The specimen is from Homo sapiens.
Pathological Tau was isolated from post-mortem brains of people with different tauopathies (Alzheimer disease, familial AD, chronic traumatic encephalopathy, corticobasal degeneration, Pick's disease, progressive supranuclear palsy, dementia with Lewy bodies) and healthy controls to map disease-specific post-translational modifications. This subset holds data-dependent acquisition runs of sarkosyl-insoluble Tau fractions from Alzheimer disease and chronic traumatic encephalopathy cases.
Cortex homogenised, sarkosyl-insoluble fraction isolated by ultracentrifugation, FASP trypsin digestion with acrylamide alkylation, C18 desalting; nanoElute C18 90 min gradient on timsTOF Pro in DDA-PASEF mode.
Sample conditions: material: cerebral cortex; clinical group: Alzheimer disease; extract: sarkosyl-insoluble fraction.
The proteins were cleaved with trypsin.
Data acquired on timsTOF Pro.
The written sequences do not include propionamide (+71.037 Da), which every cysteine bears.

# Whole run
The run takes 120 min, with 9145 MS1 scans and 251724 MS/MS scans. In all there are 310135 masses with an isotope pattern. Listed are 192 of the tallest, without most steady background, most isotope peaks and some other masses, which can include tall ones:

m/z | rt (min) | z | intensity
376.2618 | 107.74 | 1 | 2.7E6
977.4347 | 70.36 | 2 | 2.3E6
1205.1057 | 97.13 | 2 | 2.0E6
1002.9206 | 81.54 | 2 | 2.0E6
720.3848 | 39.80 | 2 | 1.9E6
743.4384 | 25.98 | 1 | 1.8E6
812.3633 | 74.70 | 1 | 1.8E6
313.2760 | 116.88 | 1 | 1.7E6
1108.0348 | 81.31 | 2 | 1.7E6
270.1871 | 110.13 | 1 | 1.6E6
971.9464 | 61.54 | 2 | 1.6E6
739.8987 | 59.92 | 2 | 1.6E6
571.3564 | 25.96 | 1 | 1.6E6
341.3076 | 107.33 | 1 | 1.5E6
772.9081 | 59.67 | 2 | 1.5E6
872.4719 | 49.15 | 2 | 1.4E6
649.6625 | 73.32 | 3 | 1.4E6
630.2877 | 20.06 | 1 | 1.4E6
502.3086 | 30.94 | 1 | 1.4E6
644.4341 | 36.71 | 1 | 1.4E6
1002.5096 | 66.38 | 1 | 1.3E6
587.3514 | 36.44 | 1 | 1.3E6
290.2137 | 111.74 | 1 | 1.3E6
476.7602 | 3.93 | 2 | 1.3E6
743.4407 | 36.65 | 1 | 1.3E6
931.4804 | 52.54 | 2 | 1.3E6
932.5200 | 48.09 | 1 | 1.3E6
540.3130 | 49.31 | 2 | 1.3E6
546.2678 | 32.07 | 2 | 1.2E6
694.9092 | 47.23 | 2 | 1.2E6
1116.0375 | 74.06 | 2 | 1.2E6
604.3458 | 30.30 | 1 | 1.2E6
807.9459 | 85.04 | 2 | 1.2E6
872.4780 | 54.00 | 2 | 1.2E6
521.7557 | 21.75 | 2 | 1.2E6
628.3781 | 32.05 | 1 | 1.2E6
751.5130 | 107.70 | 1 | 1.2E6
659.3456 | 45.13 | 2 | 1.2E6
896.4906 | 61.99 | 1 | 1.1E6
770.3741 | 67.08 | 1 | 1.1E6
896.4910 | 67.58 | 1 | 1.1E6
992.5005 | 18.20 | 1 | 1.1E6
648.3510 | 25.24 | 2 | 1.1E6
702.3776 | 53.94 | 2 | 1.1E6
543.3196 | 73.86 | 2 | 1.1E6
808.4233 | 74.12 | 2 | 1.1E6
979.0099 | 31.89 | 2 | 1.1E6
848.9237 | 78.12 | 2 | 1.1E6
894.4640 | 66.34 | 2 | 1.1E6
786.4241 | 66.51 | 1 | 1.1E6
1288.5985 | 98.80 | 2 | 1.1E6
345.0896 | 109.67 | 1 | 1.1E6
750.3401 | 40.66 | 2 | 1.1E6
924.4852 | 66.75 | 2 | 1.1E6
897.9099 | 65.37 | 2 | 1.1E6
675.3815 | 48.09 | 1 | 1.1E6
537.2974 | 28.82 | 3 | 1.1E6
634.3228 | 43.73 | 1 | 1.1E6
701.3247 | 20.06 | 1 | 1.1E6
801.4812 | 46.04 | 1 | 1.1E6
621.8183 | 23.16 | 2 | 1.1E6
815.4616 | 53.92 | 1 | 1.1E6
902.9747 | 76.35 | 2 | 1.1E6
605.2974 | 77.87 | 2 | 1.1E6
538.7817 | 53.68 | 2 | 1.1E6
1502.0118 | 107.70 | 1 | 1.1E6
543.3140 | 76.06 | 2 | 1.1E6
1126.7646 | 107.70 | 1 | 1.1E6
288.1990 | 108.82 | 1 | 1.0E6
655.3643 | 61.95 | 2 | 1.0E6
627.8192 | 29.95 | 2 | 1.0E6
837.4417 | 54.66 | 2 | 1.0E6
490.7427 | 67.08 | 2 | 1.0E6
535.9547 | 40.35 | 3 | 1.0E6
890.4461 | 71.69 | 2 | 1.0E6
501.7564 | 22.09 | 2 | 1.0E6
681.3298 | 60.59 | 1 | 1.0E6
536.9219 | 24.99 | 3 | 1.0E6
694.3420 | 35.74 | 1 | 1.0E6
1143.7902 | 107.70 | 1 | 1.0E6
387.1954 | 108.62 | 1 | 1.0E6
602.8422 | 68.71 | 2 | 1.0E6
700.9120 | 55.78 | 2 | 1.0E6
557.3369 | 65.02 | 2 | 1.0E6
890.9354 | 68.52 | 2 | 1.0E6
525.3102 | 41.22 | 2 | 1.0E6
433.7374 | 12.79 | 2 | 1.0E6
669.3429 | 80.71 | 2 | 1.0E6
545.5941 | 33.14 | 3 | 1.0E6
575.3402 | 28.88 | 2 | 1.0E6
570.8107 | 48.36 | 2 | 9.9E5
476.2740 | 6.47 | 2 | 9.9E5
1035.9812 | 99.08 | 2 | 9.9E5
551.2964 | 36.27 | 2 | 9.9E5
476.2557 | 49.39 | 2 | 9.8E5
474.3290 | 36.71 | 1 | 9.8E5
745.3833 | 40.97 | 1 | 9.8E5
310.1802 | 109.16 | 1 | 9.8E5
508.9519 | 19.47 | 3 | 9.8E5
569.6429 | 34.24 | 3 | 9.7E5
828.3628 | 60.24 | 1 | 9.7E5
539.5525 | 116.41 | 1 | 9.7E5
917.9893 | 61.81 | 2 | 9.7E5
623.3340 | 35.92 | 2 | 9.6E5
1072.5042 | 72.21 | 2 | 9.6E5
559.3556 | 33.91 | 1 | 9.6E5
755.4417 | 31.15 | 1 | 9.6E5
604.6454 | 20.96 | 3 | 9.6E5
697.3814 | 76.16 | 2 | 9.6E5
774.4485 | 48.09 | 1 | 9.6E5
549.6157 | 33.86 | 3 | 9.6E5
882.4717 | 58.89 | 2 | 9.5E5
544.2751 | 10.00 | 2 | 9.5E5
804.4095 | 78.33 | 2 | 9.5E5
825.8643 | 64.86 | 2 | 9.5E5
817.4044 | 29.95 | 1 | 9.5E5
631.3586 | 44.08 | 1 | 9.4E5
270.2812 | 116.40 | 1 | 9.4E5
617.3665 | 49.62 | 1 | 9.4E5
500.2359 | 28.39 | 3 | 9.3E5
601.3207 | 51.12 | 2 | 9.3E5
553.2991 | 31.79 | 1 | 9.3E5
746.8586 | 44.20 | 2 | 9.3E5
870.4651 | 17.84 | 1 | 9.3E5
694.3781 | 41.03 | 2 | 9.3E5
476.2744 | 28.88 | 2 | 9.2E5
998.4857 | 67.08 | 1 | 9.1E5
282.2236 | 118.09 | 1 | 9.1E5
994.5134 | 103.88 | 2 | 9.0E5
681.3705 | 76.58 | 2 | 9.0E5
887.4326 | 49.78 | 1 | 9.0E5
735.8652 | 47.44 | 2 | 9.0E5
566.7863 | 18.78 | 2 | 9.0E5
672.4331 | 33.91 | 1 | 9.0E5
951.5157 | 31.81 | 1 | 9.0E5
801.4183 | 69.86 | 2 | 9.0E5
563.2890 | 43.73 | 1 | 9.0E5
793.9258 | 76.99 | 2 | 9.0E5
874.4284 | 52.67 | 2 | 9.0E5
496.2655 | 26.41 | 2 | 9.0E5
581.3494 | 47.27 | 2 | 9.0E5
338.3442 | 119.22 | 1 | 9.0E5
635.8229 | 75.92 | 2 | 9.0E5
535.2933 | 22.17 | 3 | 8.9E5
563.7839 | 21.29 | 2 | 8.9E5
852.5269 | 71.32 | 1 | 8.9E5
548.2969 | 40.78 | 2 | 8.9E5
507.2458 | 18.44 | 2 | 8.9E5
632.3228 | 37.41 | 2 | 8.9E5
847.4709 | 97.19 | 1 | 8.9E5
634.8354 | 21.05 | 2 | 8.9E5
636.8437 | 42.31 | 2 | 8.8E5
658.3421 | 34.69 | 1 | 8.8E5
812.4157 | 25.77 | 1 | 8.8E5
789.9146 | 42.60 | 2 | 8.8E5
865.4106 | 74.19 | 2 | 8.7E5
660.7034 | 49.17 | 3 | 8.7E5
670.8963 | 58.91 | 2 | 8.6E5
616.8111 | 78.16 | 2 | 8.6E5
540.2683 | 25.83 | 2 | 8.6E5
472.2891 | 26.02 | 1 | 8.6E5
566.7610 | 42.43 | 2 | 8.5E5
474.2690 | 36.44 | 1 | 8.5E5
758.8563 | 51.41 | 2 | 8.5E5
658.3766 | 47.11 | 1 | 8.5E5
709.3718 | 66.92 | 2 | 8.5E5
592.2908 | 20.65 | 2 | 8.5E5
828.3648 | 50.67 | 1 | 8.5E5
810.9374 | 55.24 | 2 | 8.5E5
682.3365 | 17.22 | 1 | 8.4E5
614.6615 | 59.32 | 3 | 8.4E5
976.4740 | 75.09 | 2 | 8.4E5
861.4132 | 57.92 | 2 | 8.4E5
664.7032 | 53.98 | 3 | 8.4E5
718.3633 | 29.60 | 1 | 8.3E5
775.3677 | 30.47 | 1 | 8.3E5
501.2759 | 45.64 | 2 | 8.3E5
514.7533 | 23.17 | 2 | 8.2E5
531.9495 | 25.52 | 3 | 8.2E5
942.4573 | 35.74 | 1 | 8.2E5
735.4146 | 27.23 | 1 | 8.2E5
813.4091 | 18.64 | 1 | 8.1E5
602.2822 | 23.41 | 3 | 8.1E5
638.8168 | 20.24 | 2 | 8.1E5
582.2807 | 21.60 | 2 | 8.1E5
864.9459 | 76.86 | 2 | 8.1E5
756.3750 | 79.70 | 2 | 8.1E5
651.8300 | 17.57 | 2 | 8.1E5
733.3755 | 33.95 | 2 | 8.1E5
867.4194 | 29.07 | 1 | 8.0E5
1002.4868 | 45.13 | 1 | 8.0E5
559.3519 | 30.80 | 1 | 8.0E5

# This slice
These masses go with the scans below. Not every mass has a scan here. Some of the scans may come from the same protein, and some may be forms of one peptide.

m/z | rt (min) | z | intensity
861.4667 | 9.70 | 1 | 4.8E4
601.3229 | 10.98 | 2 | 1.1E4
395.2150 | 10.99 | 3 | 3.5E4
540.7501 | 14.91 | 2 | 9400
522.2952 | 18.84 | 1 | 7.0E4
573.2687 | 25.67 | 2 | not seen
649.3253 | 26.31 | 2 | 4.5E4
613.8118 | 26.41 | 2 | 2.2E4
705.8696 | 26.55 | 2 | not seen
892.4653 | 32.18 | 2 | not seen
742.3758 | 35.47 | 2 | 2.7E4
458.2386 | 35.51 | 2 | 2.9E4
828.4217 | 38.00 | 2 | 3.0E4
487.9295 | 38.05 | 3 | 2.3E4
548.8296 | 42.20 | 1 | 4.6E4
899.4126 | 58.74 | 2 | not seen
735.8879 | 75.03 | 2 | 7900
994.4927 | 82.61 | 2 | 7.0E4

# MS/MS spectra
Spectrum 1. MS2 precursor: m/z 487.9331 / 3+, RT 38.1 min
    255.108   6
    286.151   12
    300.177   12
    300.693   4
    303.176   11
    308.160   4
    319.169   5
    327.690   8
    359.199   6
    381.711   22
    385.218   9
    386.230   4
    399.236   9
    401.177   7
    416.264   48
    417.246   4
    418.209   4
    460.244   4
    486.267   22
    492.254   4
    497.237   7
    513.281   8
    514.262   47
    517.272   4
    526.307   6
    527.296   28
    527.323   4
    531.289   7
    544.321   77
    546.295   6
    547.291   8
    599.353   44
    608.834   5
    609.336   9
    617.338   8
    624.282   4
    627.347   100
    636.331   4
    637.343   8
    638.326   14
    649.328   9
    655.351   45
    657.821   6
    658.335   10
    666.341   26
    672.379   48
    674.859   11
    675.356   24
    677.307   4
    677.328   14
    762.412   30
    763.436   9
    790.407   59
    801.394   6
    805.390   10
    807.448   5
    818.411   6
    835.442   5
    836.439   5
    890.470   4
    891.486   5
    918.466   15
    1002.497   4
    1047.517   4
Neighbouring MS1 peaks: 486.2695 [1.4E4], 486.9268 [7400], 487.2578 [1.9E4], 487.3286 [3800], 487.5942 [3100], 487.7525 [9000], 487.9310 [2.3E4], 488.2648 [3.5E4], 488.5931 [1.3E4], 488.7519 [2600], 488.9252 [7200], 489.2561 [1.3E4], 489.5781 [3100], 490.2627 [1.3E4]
Best match: IDRELYQQLQR, probability 0.99
Identified fragments: {"y2-NH3": 286.151, "y2": 303.176, "b3": 385.218, "y3-NH3": 399.236, "internal DRE": 401.177, "y3": 416.264, "a4": 486.267, "b4-NH3": 497.237, "b4": 514.262, "y4-H2O": 526.307, "y4-NH3": 527.296, "y4": 544.321, "a5": 599.353, "y9-NH3 2+": 608.834, "b5-H2O": 609.336, "y9 2+": 617.338, "b5": 627.347, "y5-NH3": 655.351, "y10-NH3 2+": 666.341, "y5": 672.379, "y10 2+": 674.859, "a6": 762.412, "b6": 790.407, "y6-NH3": 818.411, "y6": 835.442, "a7": 890.470, "b7": 918.466}

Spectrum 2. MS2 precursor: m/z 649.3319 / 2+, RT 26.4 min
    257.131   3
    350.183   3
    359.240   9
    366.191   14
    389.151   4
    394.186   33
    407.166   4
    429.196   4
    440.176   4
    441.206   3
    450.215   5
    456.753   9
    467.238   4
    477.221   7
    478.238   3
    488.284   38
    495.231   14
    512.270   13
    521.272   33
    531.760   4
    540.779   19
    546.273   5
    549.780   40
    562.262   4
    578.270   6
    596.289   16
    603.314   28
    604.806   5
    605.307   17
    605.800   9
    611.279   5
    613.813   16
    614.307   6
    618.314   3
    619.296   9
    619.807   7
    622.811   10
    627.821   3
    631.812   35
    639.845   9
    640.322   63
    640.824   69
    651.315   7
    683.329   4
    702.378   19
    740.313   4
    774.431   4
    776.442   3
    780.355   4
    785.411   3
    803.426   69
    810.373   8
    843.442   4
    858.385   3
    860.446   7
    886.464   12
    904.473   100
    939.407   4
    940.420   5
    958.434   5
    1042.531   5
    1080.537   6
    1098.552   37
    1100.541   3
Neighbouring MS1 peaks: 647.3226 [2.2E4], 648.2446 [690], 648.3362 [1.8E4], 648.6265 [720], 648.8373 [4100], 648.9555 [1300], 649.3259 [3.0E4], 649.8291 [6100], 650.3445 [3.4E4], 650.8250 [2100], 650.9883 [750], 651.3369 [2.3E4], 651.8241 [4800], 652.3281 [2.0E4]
Best match: AQGHTTVDELAR, probability 0.99
Identified fragments: {"y3": 359.240, "a4": 366.191, "b4": 394.186, "internal DELA": 429.196, "a5": 467.238, "b5-H2O": 477.221, "y4": 488.284, "b5": 495.231, "y9-H2O 2+": 512.270, "y9 2+": 521.272, "y10-H2O 2+": 540.779, "y10 2+": 549.780, "b6-H2O": 578.270, "y5": 603.314, "y11-H2O 2+": 604.806, "y11 2+": 613.813, "prec-H2O 2+": 640.322, "prec-H2O 2+ isotope": 640.824, "y6": 702.378, "y7-H2O": 785.411, "y7": 803.426, "b8": 810.373, "y8-H2O": 886.464, "y8": 904.473, "b9": 939.407, "y10-H2O": 1080.537, "y10": 1098.552}

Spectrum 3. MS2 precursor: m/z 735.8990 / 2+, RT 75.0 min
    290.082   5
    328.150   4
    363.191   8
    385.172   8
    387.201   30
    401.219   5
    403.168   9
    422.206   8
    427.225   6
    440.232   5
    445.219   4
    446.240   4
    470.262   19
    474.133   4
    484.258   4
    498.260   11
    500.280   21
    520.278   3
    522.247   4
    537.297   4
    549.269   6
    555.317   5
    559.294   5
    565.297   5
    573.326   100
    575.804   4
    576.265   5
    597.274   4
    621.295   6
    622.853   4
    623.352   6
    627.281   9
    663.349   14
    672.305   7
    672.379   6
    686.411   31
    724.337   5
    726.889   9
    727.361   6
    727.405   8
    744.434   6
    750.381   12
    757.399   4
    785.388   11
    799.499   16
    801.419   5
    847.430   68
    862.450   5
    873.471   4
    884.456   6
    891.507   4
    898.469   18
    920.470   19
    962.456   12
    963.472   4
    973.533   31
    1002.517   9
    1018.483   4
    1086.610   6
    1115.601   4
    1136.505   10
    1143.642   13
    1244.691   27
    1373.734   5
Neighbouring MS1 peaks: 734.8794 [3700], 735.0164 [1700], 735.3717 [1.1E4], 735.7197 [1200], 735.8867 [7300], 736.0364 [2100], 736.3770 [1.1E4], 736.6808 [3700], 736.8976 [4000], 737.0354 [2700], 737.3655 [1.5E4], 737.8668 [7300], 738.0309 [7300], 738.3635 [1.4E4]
Best match: PETGLCLLPLTDK, probability 0.99
Identified fragments: {"b3": 328.150, "y3": 363.191, "b4": 385.172, "internal LCL": 401.219, "a5": 470.262, "b5": 498.260, "y5-H2O": 555.317, "y5": 573.326, "y11 2+": 622.853, "y11 2+ isotope": 623.352, "b6": 672.305, "y6": 686.411, "prec-H2O 2+": 726.889, "b7": 785.388, "y7": 799.499, "b8": 898.469, "y8": 973.533, "y9": 1086.610, "y10": 1143.642, "y11": 1244.691, "y12": 1373.734}

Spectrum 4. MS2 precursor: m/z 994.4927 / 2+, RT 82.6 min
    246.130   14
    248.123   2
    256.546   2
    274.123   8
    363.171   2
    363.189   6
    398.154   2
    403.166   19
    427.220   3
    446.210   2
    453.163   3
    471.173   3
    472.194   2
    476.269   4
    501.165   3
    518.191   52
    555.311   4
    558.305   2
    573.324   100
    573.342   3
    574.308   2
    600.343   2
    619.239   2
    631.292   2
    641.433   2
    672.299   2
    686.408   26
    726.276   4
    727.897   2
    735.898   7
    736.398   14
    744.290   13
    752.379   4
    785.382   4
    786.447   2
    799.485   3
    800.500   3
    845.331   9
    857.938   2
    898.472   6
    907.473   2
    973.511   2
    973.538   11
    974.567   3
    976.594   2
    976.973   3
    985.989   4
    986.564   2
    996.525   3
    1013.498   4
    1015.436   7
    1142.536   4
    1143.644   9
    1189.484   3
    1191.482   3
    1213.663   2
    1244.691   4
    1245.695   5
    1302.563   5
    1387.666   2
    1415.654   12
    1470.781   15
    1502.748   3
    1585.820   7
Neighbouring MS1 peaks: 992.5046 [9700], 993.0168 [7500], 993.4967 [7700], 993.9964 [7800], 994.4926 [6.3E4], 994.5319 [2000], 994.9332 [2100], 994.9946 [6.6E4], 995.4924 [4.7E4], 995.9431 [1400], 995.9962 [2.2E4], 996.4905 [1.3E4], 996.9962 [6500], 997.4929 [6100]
Compared with scan 3, the neutral mass is about 517.19 Da heavier. The peaks in common include that scan's y3, y5, y6, y7, y8, y10 and y11. Moved by the same mass: that scan's b3 to 845.331 (b7 here), b5 to 1015.436 (b9 here), b6 to 1189.484 (b10 here), b7 to 1302.563 (b11 here), b8 to 1415.654 (b12 here).
Best match: CVEDPETGLCLLPLTDK, probability 0.99
Identified fragments: {"a2": 246.130, "b2": 274.123, "y3": 363.189, "b3": 403.166, "internal PLTD": 427.220, "internal TGLC": 446.210, "internal EDPE": 471.173, "y4": 476.269, "b4": 518.191, "y5-H2O": 555.311, "y5": 573.324, "internal PETGLC": 672.299, "y6": 686.408, "b6-H2O": 726.276, "y13 2+": 735.898, "b6": 744.290, "y7": 799.485, "b7": 845.331, "y15 2+": 857.938, "y16-H2O 2+": 898.472, "y16 2+": 907.473, "y8": 973.538, "prec-NH3 2+": 985.989, "b9": 1015.436, "y10": 1143.644, "b10": 1189.484, "y11": 1244.691, "y11 isotope": 1245.695, "b11": 1302.563, "a12": 1387.666, "b12": 1415.654, "y13": 1470.781, "y14": 1585.820}

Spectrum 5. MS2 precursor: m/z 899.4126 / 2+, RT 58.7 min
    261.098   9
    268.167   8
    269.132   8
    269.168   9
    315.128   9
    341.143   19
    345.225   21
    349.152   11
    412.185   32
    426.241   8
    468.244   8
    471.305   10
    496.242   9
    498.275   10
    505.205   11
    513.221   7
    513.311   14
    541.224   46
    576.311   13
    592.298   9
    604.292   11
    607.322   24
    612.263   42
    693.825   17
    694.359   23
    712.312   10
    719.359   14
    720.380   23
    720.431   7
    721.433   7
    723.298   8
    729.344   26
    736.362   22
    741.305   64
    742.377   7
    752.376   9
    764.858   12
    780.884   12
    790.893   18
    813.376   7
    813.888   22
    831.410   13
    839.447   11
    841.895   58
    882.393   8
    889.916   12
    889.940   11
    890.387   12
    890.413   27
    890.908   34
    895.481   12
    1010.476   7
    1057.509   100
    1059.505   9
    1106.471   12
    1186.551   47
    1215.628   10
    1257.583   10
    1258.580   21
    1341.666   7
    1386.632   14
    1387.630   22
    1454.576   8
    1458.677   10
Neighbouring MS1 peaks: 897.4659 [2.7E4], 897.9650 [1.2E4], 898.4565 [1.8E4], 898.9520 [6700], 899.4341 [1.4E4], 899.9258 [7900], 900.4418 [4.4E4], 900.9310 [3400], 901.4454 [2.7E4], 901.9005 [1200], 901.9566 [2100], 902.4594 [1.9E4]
Best match: DGPAAEAEPEHSFDGLR, probability 0.99
Identified fragments: {"b4": 341.143, "y3": 345.225, "b5": 412.185, "b6": 541.224, "y5": 607.322, "b7": 612.263, "y12 2+": 693.825, "y6": 694.359, "b8-H2O": 723.298, "y13 2+": 729.344, "b8": 741.305, "y14 2+": 764.858, "y15 2+": 813.376, "y7": 831.410, "y16 2+": 841.895, "prec-H2O 2+": 890.413, "prec-NH3 2+": 890.908, "y9": 1057.509, "y10": 1186.551, "y11": 1257.583, "y12": 1386.632, "y12 isotope": 1387.630}

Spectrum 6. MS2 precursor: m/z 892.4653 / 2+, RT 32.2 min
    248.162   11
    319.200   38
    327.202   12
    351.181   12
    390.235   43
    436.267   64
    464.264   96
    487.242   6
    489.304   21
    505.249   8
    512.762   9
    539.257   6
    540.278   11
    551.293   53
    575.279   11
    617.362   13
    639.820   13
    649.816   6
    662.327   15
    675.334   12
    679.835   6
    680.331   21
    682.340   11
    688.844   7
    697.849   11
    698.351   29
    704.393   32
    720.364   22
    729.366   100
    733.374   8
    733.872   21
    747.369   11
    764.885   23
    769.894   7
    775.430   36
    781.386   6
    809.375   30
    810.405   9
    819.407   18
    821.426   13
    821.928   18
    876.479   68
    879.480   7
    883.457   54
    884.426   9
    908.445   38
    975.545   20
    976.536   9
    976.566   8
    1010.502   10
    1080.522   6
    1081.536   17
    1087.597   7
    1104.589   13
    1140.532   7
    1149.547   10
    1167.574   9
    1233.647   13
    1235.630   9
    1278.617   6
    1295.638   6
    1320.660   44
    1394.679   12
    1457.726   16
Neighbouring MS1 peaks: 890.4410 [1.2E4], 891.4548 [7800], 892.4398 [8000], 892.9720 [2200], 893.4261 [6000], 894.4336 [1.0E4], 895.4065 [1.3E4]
Best match: AALAHSEEVTASQVAATK, probability 0.99
Identified fragments: {"y2": 248.162, "y3": 319.200, "b4": 327.202, "y4": 390.235, "a5": 436.267, "b5": 464.264, "y5": 489.304, "b10 2+": 505.249, "b6": 551.293, "b12-H2O 2+": 575.279, "y6": 617.362, "b7-H2O": 662.327, "b7": 680.331, "b14-H2O 2+": 688.844, "b14 2+": 697.849, "y7": 704.393, "y14-H2O 2+": 720.364, "y14 2+": 729.366, "b15 2+": 733.374, "y15 2+": 764.885, "y8": 775.430, "a8": 781.386, "b8": 809.375, "b17-H2O 2+": 810.405, "b17 2+": 819.407, "y16 2+": 821.426, "y16 2+ isotope": 821.928, "y9": 876.479, "prec-H2O 2+": 883.457, "b9": 908.445, "y10": 975.545, "b11": 1080.522, "y11": 1104.589, "b12-H2O": 1149.547, "b12": 1167.574, "y12": 1233.647, "b13-NH3": 1278.617, "b13": 1295.638, "y13": 1320.660, "b14": 1394.679, "y14": 1457.726}

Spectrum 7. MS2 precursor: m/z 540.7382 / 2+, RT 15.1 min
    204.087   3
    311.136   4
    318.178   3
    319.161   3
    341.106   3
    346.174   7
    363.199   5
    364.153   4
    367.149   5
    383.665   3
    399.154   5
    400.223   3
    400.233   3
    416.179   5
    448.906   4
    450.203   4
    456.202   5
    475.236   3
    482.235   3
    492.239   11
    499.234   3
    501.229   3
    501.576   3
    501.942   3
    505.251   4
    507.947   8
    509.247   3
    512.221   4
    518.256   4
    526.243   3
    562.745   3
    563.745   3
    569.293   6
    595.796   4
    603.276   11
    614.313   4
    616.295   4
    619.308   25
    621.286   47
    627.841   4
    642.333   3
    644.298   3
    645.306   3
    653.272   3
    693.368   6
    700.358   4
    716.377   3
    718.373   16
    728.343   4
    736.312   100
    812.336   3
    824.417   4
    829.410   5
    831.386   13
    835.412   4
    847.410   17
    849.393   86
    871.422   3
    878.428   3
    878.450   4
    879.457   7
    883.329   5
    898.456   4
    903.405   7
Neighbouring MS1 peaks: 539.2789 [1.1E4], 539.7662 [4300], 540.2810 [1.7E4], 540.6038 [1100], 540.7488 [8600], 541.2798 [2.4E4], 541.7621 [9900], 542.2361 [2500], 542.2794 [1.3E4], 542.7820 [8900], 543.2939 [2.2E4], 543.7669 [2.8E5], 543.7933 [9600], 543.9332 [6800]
Best match: GCLDEETSR, probability 0.99
Identified fragments: {"y3-NH3": 346.174, "y3": 363.199, "y4": 492.239, "y8 2+": 512.221, "y5-H2O": 603.276, "y5": 621.286, "y6": 736.312, "y7-H2O": 831.386, "y7": 849.393}

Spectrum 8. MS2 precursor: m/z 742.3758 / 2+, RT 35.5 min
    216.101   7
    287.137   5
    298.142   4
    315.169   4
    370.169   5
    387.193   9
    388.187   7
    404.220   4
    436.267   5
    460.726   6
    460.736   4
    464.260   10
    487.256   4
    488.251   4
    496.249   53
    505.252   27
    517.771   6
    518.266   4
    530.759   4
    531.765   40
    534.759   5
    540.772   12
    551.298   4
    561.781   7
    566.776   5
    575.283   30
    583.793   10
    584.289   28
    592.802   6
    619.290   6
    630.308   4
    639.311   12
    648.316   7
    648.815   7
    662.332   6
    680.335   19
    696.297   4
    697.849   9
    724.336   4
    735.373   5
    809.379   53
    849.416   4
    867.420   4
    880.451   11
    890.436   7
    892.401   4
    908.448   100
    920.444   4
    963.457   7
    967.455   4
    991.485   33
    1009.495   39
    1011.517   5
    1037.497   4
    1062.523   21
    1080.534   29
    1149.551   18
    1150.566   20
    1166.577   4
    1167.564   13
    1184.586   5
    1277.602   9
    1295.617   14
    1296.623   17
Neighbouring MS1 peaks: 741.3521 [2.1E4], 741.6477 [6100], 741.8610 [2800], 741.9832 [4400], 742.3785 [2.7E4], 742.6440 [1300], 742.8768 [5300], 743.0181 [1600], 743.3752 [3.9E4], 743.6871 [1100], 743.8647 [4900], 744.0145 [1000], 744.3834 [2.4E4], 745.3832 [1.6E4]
Compared with scan 6, the neutral mass is about 300.18 Da lighter. Recurring here: that scan's b7, b8, b9, b10 2+, b11, b12, b13 and b14 2+.
Best match: AALAHSEEVTASQVA, probability 0.99
Identified fragments: {"internal ASQ": 287.137, "internal SQV": 315.169, "a5": 436.267, "b5": 464.260, "b10-H2O 2+": 496.249, "b10 2+": 505.252, "b11-H2O 2+": 531.765, "b11 2+": 540.772, "b6": 551.298, "b12-H2O 2+": 575.283, "b12 2+": 584.289, "b13-H2O 2+": 639.311, "b13 2+": 648.316, "b13 2+ isotope": 648.815, "b7-H2O": 662.332, "b7": 680.335, "b14 2+": 697.849, "b8": 809.379, "a9": 880.451, "b9-H2O": 890.436, "b9": 908.448, "b10-H2O": 991.485, "b10": 1009.495, "b11-H2O": 1062.523, "b11": 1080.534, "b12-H2O": 1149.551, "b12": 1167.564, "b13-H2O": 1277.602, "b13": 1295.617, "b13 isotope": 1296.623}

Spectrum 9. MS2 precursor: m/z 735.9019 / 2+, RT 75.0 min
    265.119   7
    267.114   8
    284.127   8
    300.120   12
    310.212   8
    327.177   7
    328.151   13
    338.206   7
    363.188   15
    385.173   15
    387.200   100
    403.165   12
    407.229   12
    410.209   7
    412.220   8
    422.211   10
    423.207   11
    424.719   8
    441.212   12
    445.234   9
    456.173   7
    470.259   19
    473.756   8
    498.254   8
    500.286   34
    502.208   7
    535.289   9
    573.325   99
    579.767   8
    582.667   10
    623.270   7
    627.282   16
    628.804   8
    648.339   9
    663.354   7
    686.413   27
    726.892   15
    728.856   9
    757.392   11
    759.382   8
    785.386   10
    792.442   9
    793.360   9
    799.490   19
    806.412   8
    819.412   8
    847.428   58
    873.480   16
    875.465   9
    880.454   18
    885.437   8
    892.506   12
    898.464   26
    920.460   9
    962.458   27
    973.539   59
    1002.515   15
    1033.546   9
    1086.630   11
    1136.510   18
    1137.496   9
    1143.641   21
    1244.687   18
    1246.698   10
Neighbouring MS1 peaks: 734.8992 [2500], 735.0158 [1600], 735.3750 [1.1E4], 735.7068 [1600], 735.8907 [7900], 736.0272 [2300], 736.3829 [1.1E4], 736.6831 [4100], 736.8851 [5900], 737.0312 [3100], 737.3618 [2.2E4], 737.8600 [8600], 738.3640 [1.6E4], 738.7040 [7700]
Same precursor as scan 3 and at about the same time. Shared peaks include that scan's y3, y5, y6, y7, y8, y9, y10 and y11.
Best match: PETGLCLLPLTDK, probability 0.99
Identified fragments: {"b3": 328.151, "y3": 363.188, "b4": 385.173, "a5": 470.259, "b5": 498.254, "y5": 573.325, "y6": 686.413, "prec-H2O 2+": 726.892, "a7": 757.392, "b7": 785.386, "y7": 799.490, "b8-H2O": 880.454, "b8": 898.464, "y8": 973.539, "y9": 1086.630, "y10": 1143.641, "y11": 1244.687}

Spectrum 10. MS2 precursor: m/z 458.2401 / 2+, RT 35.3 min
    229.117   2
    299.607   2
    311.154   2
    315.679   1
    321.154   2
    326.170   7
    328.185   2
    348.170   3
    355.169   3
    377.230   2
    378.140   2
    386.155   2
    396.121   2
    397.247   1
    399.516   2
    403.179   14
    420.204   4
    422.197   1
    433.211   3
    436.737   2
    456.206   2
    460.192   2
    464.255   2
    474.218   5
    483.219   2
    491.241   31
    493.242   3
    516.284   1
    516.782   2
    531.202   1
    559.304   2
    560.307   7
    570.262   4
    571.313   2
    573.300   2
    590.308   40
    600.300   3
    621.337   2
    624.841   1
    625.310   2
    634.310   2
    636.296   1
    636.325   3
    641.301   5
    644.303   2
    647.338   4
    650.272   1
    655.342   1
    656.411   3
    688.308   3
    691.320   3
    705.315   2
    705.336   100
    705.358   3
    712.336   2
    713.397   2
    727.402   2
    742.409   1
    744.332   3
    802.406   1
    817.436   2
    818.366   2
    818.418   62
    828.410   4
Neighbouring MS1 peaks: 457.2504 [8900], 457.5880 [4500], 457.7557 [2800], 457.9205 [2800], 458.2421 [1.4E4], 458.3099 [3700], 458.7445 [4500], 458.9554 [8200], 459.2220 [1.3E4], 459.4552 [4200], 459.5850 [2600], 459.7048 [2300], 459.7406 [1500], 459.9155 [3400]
Best match: PLDVACAR, probability 0.99
Identified fragments: {"internal LD": 229.117, "b3": 326.170, "internal LDV": 328.185, "y3-NH3": 403.179, "y3": 420.204, "y4-NH3": 474.218, "y4": 491.241, "y5": 590.308, "y6-NH3": 688.308, "y6": 705.336, "y7": 818.418}

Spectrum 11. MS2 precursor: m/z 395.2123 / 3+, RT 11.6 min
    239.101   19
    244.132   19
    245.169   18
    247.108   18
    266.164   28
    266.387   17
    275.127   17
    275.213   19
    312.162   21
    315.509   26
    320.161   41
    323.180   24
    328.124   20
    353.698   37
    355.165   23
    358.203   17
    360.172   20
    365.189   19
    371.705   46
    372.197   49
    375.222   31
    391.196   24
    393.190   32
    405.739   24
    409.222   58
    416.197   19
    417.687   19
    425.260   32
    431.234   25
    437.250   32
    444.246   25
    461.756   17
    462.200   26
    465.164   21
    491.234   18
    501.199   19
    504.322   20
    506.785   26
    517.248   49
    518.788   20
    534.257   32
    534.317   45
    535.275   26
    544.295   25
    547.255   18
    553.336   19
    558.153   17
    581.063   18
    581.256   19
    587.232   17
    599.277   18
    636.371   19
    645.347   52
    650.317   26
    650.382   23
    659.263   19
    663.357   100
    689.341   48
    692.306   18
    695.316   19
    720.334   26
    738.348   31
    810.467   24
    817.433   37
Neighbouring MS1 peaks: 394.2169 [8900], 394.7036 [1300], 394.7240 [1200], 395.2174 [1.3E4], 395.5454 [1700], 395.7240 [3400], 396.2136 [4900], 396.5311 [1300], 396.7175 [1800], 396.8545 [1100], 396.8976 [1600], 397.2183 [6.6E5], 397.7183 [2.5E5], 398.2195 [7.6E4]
Best match: unassigned

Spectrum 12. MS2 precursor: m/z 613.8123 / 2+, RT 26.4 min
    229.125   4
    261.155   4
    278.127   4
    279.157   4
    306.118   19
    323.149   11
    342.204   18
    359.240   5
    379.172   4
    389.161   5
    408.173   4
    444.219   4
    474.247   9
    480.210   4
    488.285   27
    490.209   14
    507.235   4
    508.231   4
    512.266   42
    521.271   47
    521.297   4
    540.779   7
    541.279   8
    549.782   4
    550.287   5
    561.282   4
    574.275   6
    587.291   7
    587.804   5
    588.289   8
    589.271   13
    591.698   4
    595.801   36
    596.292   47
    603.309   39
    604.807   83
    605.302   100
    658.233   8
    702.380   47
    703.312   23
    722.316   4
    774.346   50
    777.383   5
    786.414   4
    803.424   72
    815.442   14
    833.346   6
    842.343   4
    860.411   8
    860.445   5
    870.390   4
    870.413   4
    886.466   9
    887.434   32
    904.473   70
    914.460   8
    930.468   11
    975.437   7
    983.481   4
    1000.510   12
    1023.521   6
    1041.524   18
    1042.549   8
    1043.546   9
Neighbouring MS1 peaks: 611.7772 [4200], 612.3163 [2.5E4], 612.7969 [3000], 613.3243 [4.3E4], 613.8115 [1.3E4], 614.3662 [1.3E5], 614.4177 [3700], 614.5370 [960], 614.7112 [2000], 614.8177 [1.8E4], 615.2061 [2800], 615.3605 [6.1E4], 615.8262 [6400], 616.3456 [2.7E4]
Relative to scan 2, this peptide measures about 71.04 Da lighter. Recurring here: scan 2's y3, y4, y5, y6, y7, y8, y9 2+ and y10 2+. Moved by the same mass: that scan's b4 to 323.149 (b3 here).
Best match: QGHTTVDELAR, probability 0.99
Identified fragments: {"b3-NH3": 306.118, "b3": 323.149, "y3": 359.240, "y4": 488.285, "b5-H2O": 507.235, "y9-H2O 2+": 512.266, "y9 2+": 521.271, "y10-H2O 2+": 540.779, "y10-H2O 2+ isotope": 541.279, "y10 2+": 549.782, "y10 2+ isotope": 550.287, "y5": 603.309, "prec-H2O 2+": 604.807, "prec-NH3 2+": 605.302, "y6": 702.380, "b7-NH3": 722.316, "y7": 803.424, "y8-H2O": 886.466, "y8": 904.473, "y9-H2O": 1023.521, "y9": 1041.524}

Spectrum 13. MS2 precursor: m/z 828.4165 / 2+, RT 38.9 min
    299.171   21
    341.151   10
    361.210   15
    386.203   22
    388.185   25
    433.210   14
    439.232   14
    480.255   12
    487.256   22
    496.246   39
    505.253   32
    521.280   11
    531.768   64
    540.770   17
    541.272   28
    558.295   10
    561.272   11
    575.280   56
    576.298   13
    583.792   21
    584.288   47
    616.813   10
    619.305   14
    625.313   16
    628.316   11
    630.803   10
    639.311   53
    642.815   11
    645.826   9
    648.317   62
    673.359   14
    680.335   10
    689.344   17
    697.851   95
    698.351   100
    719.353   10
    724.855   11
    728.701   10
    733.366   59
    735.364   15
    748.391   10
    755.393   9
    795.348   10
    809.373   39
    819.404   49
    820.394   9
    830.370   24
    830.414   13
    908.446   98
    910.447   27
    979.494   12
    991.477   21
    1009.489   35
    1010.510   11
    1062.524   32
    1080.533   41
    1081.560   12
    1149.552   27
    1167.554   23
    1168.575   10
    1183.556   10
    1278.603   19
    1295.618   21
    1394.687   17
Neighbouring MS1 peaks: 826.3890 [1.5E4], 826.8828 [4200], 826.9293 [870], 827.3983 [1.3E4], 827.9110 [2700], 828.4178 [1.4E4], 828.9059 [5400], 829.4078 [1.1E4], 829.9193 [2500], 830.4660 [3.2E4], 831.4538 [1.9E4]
Against scan 6, this peptide measures about 128.10 Da lighter. Shared peaks include scan 6's b9, b10 2+, b11, b12, b13, b14, b14 2+ and b15 2+. Shifted by that mass: scan 6's y5 to 361.210 (y4 here), y7 to 576.298 (y6 here), y9 to 748.391 (y8 here).
Best match: AALAHSEEVTASQVAAT, probability 0.99
Identified fragments: {"internal QVA": 299.171, "y4": 361.210, "internal ASQV": 386.203, "internal TASQ": 388.185, "b10-H2O 2+": 496.246, "b10 2+": 505.253, "b11-H2O 2+": 531.768, "b11 2+": 540.770, "y6-H2O": 558.295, "b12-H2O 2+": 575.280, "y6": 576.298, "b12 2+": 584.288, "b13-H2O 2+": 639.311, "b13 2+": 648.317, "b7": 680.335, "b14-NH3 2+": 689.344, "b14 2+": 697.851, "b14 2+ isotope": 698.351, "b15-NH3 2+": 724.855, "b15 2+": 733.366, "y8": 748.391, "b8": 809.373, "prec-H2O 2+": 819.404, "y9-NH3": 830.414, "b9": 908.446, "b10-H2O": 991.477, "b10": 1009.489, "b11-H2O": 1062.524, "b11": 1080.533, "b12-H2O": 1149.552, "b12": 1167.554, "b13-NH3": 1278.603, "b13": 1295.618, "b14": 1394.687}

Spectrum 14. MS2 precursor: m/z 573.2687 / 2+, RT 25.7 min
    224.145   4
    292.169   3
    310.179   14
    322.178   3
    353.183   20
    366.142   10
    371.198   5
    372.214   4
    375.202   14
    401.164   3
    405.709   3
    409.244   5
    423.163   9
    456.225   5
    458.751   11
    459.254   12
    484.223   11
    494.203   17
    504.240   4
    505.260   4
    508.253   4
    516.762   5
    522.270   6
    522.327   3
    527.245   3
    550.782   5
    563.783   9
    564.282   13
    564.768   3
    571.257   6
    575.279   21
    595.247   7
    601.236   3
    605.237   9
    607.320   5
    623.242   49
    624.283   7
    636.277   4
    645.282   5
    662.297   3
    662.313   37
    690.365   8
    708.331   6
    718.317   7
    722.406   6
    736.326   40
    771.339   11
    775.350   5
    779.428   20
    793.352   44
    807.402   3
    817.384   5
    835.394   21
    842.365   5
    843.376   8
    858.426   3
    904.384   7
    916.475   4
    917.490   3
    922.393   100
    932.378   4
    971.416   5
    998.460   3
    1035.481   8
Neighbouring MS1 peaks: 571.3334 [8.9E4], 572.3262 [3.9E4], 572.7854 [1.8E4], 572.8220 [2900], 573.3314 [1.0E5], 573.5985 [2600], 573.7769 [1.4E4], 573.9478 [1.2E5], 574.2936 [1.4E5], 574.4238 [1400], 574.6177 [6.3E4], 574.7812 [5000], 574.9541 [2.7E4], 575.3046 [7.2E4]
Best match: unidentified

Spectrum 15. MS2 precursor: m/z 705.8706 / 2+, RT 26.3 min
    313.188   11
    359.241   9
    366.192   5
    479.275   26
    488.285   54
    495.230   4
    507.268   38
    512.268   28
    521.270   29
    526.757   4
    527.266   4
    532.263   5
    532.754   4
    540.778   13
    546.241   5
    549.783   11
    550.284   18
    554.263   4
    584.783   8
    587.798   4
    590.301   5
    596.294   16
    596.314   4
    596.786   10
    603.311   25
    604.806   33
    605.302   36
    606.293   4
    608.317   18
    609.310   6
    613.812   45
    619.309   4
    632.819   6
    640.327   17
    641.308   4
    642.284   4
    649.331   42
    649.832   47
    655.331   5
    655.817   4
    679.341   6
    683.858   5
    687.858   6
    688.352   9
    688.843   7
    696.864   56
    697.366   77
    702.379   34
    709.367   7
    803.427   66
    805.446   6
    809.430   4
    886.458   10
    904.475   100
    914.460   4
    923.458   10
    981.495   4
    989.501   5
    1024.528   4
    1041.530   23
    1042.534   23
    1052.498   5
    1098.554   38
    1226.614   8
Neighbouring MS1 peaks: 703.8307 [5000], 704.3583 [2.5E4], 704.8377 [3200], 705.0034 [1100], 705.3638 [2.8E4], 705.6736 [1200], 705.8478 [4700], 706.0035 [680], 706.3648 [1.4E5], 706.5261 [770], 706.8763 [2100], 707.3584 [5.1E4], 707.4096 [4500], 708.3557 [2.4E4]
Against scan 2, this peptide measures about 113.08 Da heavier. Shared peaks include scan 2's y5, y6, y7, y8, y9 2+, y10, y10 2+ and y11 2+. Shifted by that mass: that scan's b4 to 507.268 (b5 here), b5 to 608.317 (b6 here), b8 to 923.458 (b9 here), b9 to 1052.498 (b10 here).
Best match: LAQGHTTVDELAR, probability 0.99
Identified fragments: {"b3": 313.188, "y3": 359.241, "a5": 479.275, "y4": 488.285, "b5": 507.268, "y9-H2O 2+": 512.268, "y9 2+": 521.270, "b10 2+": 526.757, "y10-H2O 2+": 540.778, "y10 2+": 549.783, "b6-H2O": 590.301, "y5": 603.311, "y11-H2O 2+": 604.806, "y11-NH3 2+": 605.302, "b6": 608.317, "y11 2+": 613.812, "y12-H2O 2+": 640.327, "y12 2+": 649.331, "y12 2+ isotope": 649.832, "prec-H2O 2+": 696.864, "prec-NH3 2+": 697.366, "y6": 702.379, "b7": 709.367, "y7": 803.427, "y8-H2O": 886.458, "y8": 904.475, "b9": 923.458, "y9": 1041.530, "y9 isotope": 1042.534, "b10": 1052.498, "y10": 1098.554, "y11": 1226.614}

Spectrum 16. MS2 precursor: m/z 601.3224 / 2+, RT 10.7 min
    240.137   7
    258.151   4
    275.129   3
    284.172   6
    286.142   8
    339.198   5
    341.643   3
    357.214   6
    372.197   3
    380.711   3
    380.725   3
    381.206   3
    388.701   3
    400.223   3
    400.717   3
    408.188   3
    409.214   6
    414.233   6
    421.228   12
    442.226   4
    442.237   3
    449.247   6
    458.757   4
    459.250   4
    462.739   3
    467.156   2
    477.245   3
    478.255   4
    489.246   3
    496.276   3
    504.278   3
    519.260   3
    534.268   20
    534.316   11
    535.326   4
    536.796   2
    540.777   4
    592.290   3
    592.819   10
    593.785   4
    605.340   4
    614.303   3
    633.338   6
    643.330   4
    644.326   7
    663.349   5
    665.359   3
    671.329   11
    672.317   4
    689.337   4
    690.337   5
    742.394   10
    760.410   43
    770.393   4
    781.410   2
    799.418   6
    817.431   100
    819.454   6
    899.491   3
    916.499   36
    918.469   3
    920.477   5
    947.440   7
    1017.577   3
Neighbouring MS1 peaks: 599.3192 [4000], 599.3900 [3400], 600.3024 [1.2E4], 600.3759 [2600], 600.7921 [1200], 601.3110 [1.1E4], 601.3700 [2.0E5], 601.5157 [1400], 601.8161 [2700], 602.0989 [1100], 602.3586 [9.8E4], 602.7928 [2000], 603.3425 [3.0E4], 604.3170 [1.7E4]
Best match: EGVVGPELHHK, probability 0.99
Identified fragments: {"y2": 284.172, "b3": 286.142, "y6-NH3 2+": 372.197, "y6 2+": 380.711, "y7 2+": 409.214, "a5": 414.233, "y3": 421.228, "b5": 442.226, "y8 2+": 458.757, "internal PELH": 477.245, "b10-H2O 2+": 519.260, "y4": 534.316, "y10 2+": 536.796, "internal PELHH": 614.303, "y5": 663.349, "y6-H2O": 742.394, "y6": 760.410, "b8": 781.410, "y7-H2O": 799.418, "y7": 817.431, "y8-NH3": 899.491, "y8": 916.499, "b9": 918.469}

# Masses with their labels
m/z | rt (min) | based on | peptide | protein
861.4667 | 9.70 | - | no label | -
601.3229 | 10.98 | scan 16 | EGVVGPELHHK | PLEC
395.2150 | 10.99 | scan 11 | no label | -
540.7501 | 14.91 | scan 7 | GCLDEETSR | PLEC
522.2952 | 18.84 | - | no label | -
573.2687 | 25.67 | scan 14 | no label | -
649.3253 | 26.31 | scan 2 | AQGHTTVDELAR | PLEC
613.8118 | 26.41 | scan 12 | QGHTTVDELAR | PLEC
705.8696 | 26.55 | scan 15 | LAQGHTTVDELAR | PLEC
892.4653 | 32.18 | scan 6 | AALAHSEEVTASQVAATK | PLEC
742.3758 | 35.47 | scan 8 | AALAHSEEVTASQVA | PLEC
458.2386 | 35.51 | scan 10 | PLDVACAR | PLEC
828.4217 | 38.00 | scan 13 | AALAHSEEVTASQVAAT | PLEC
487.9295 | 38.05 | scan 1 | IDRELYQQLQR | PLEC
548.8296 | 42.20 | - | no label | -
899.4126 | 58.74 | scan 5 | DGPAAEAEPEHSFDGLR | PLEC
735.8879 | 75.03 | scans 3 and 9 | PETGLCLLPLTDK | PLEC
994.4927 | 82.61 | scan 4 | CVEDPETGLCLLPLTDK | PLEC

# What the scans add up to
- Scans 1, 2, 3, 4, 5, 6, 7, 8, 9, 10, 12, 13, 15 and 16: 13 peptides of Plectin (PLEC, Q15149). These scans cover residues 2744-2761, 2771-2787, 2809-2821, 2893-2903, 3008-3024, 3129-3139 and 3290-3306 of its 4684 residues.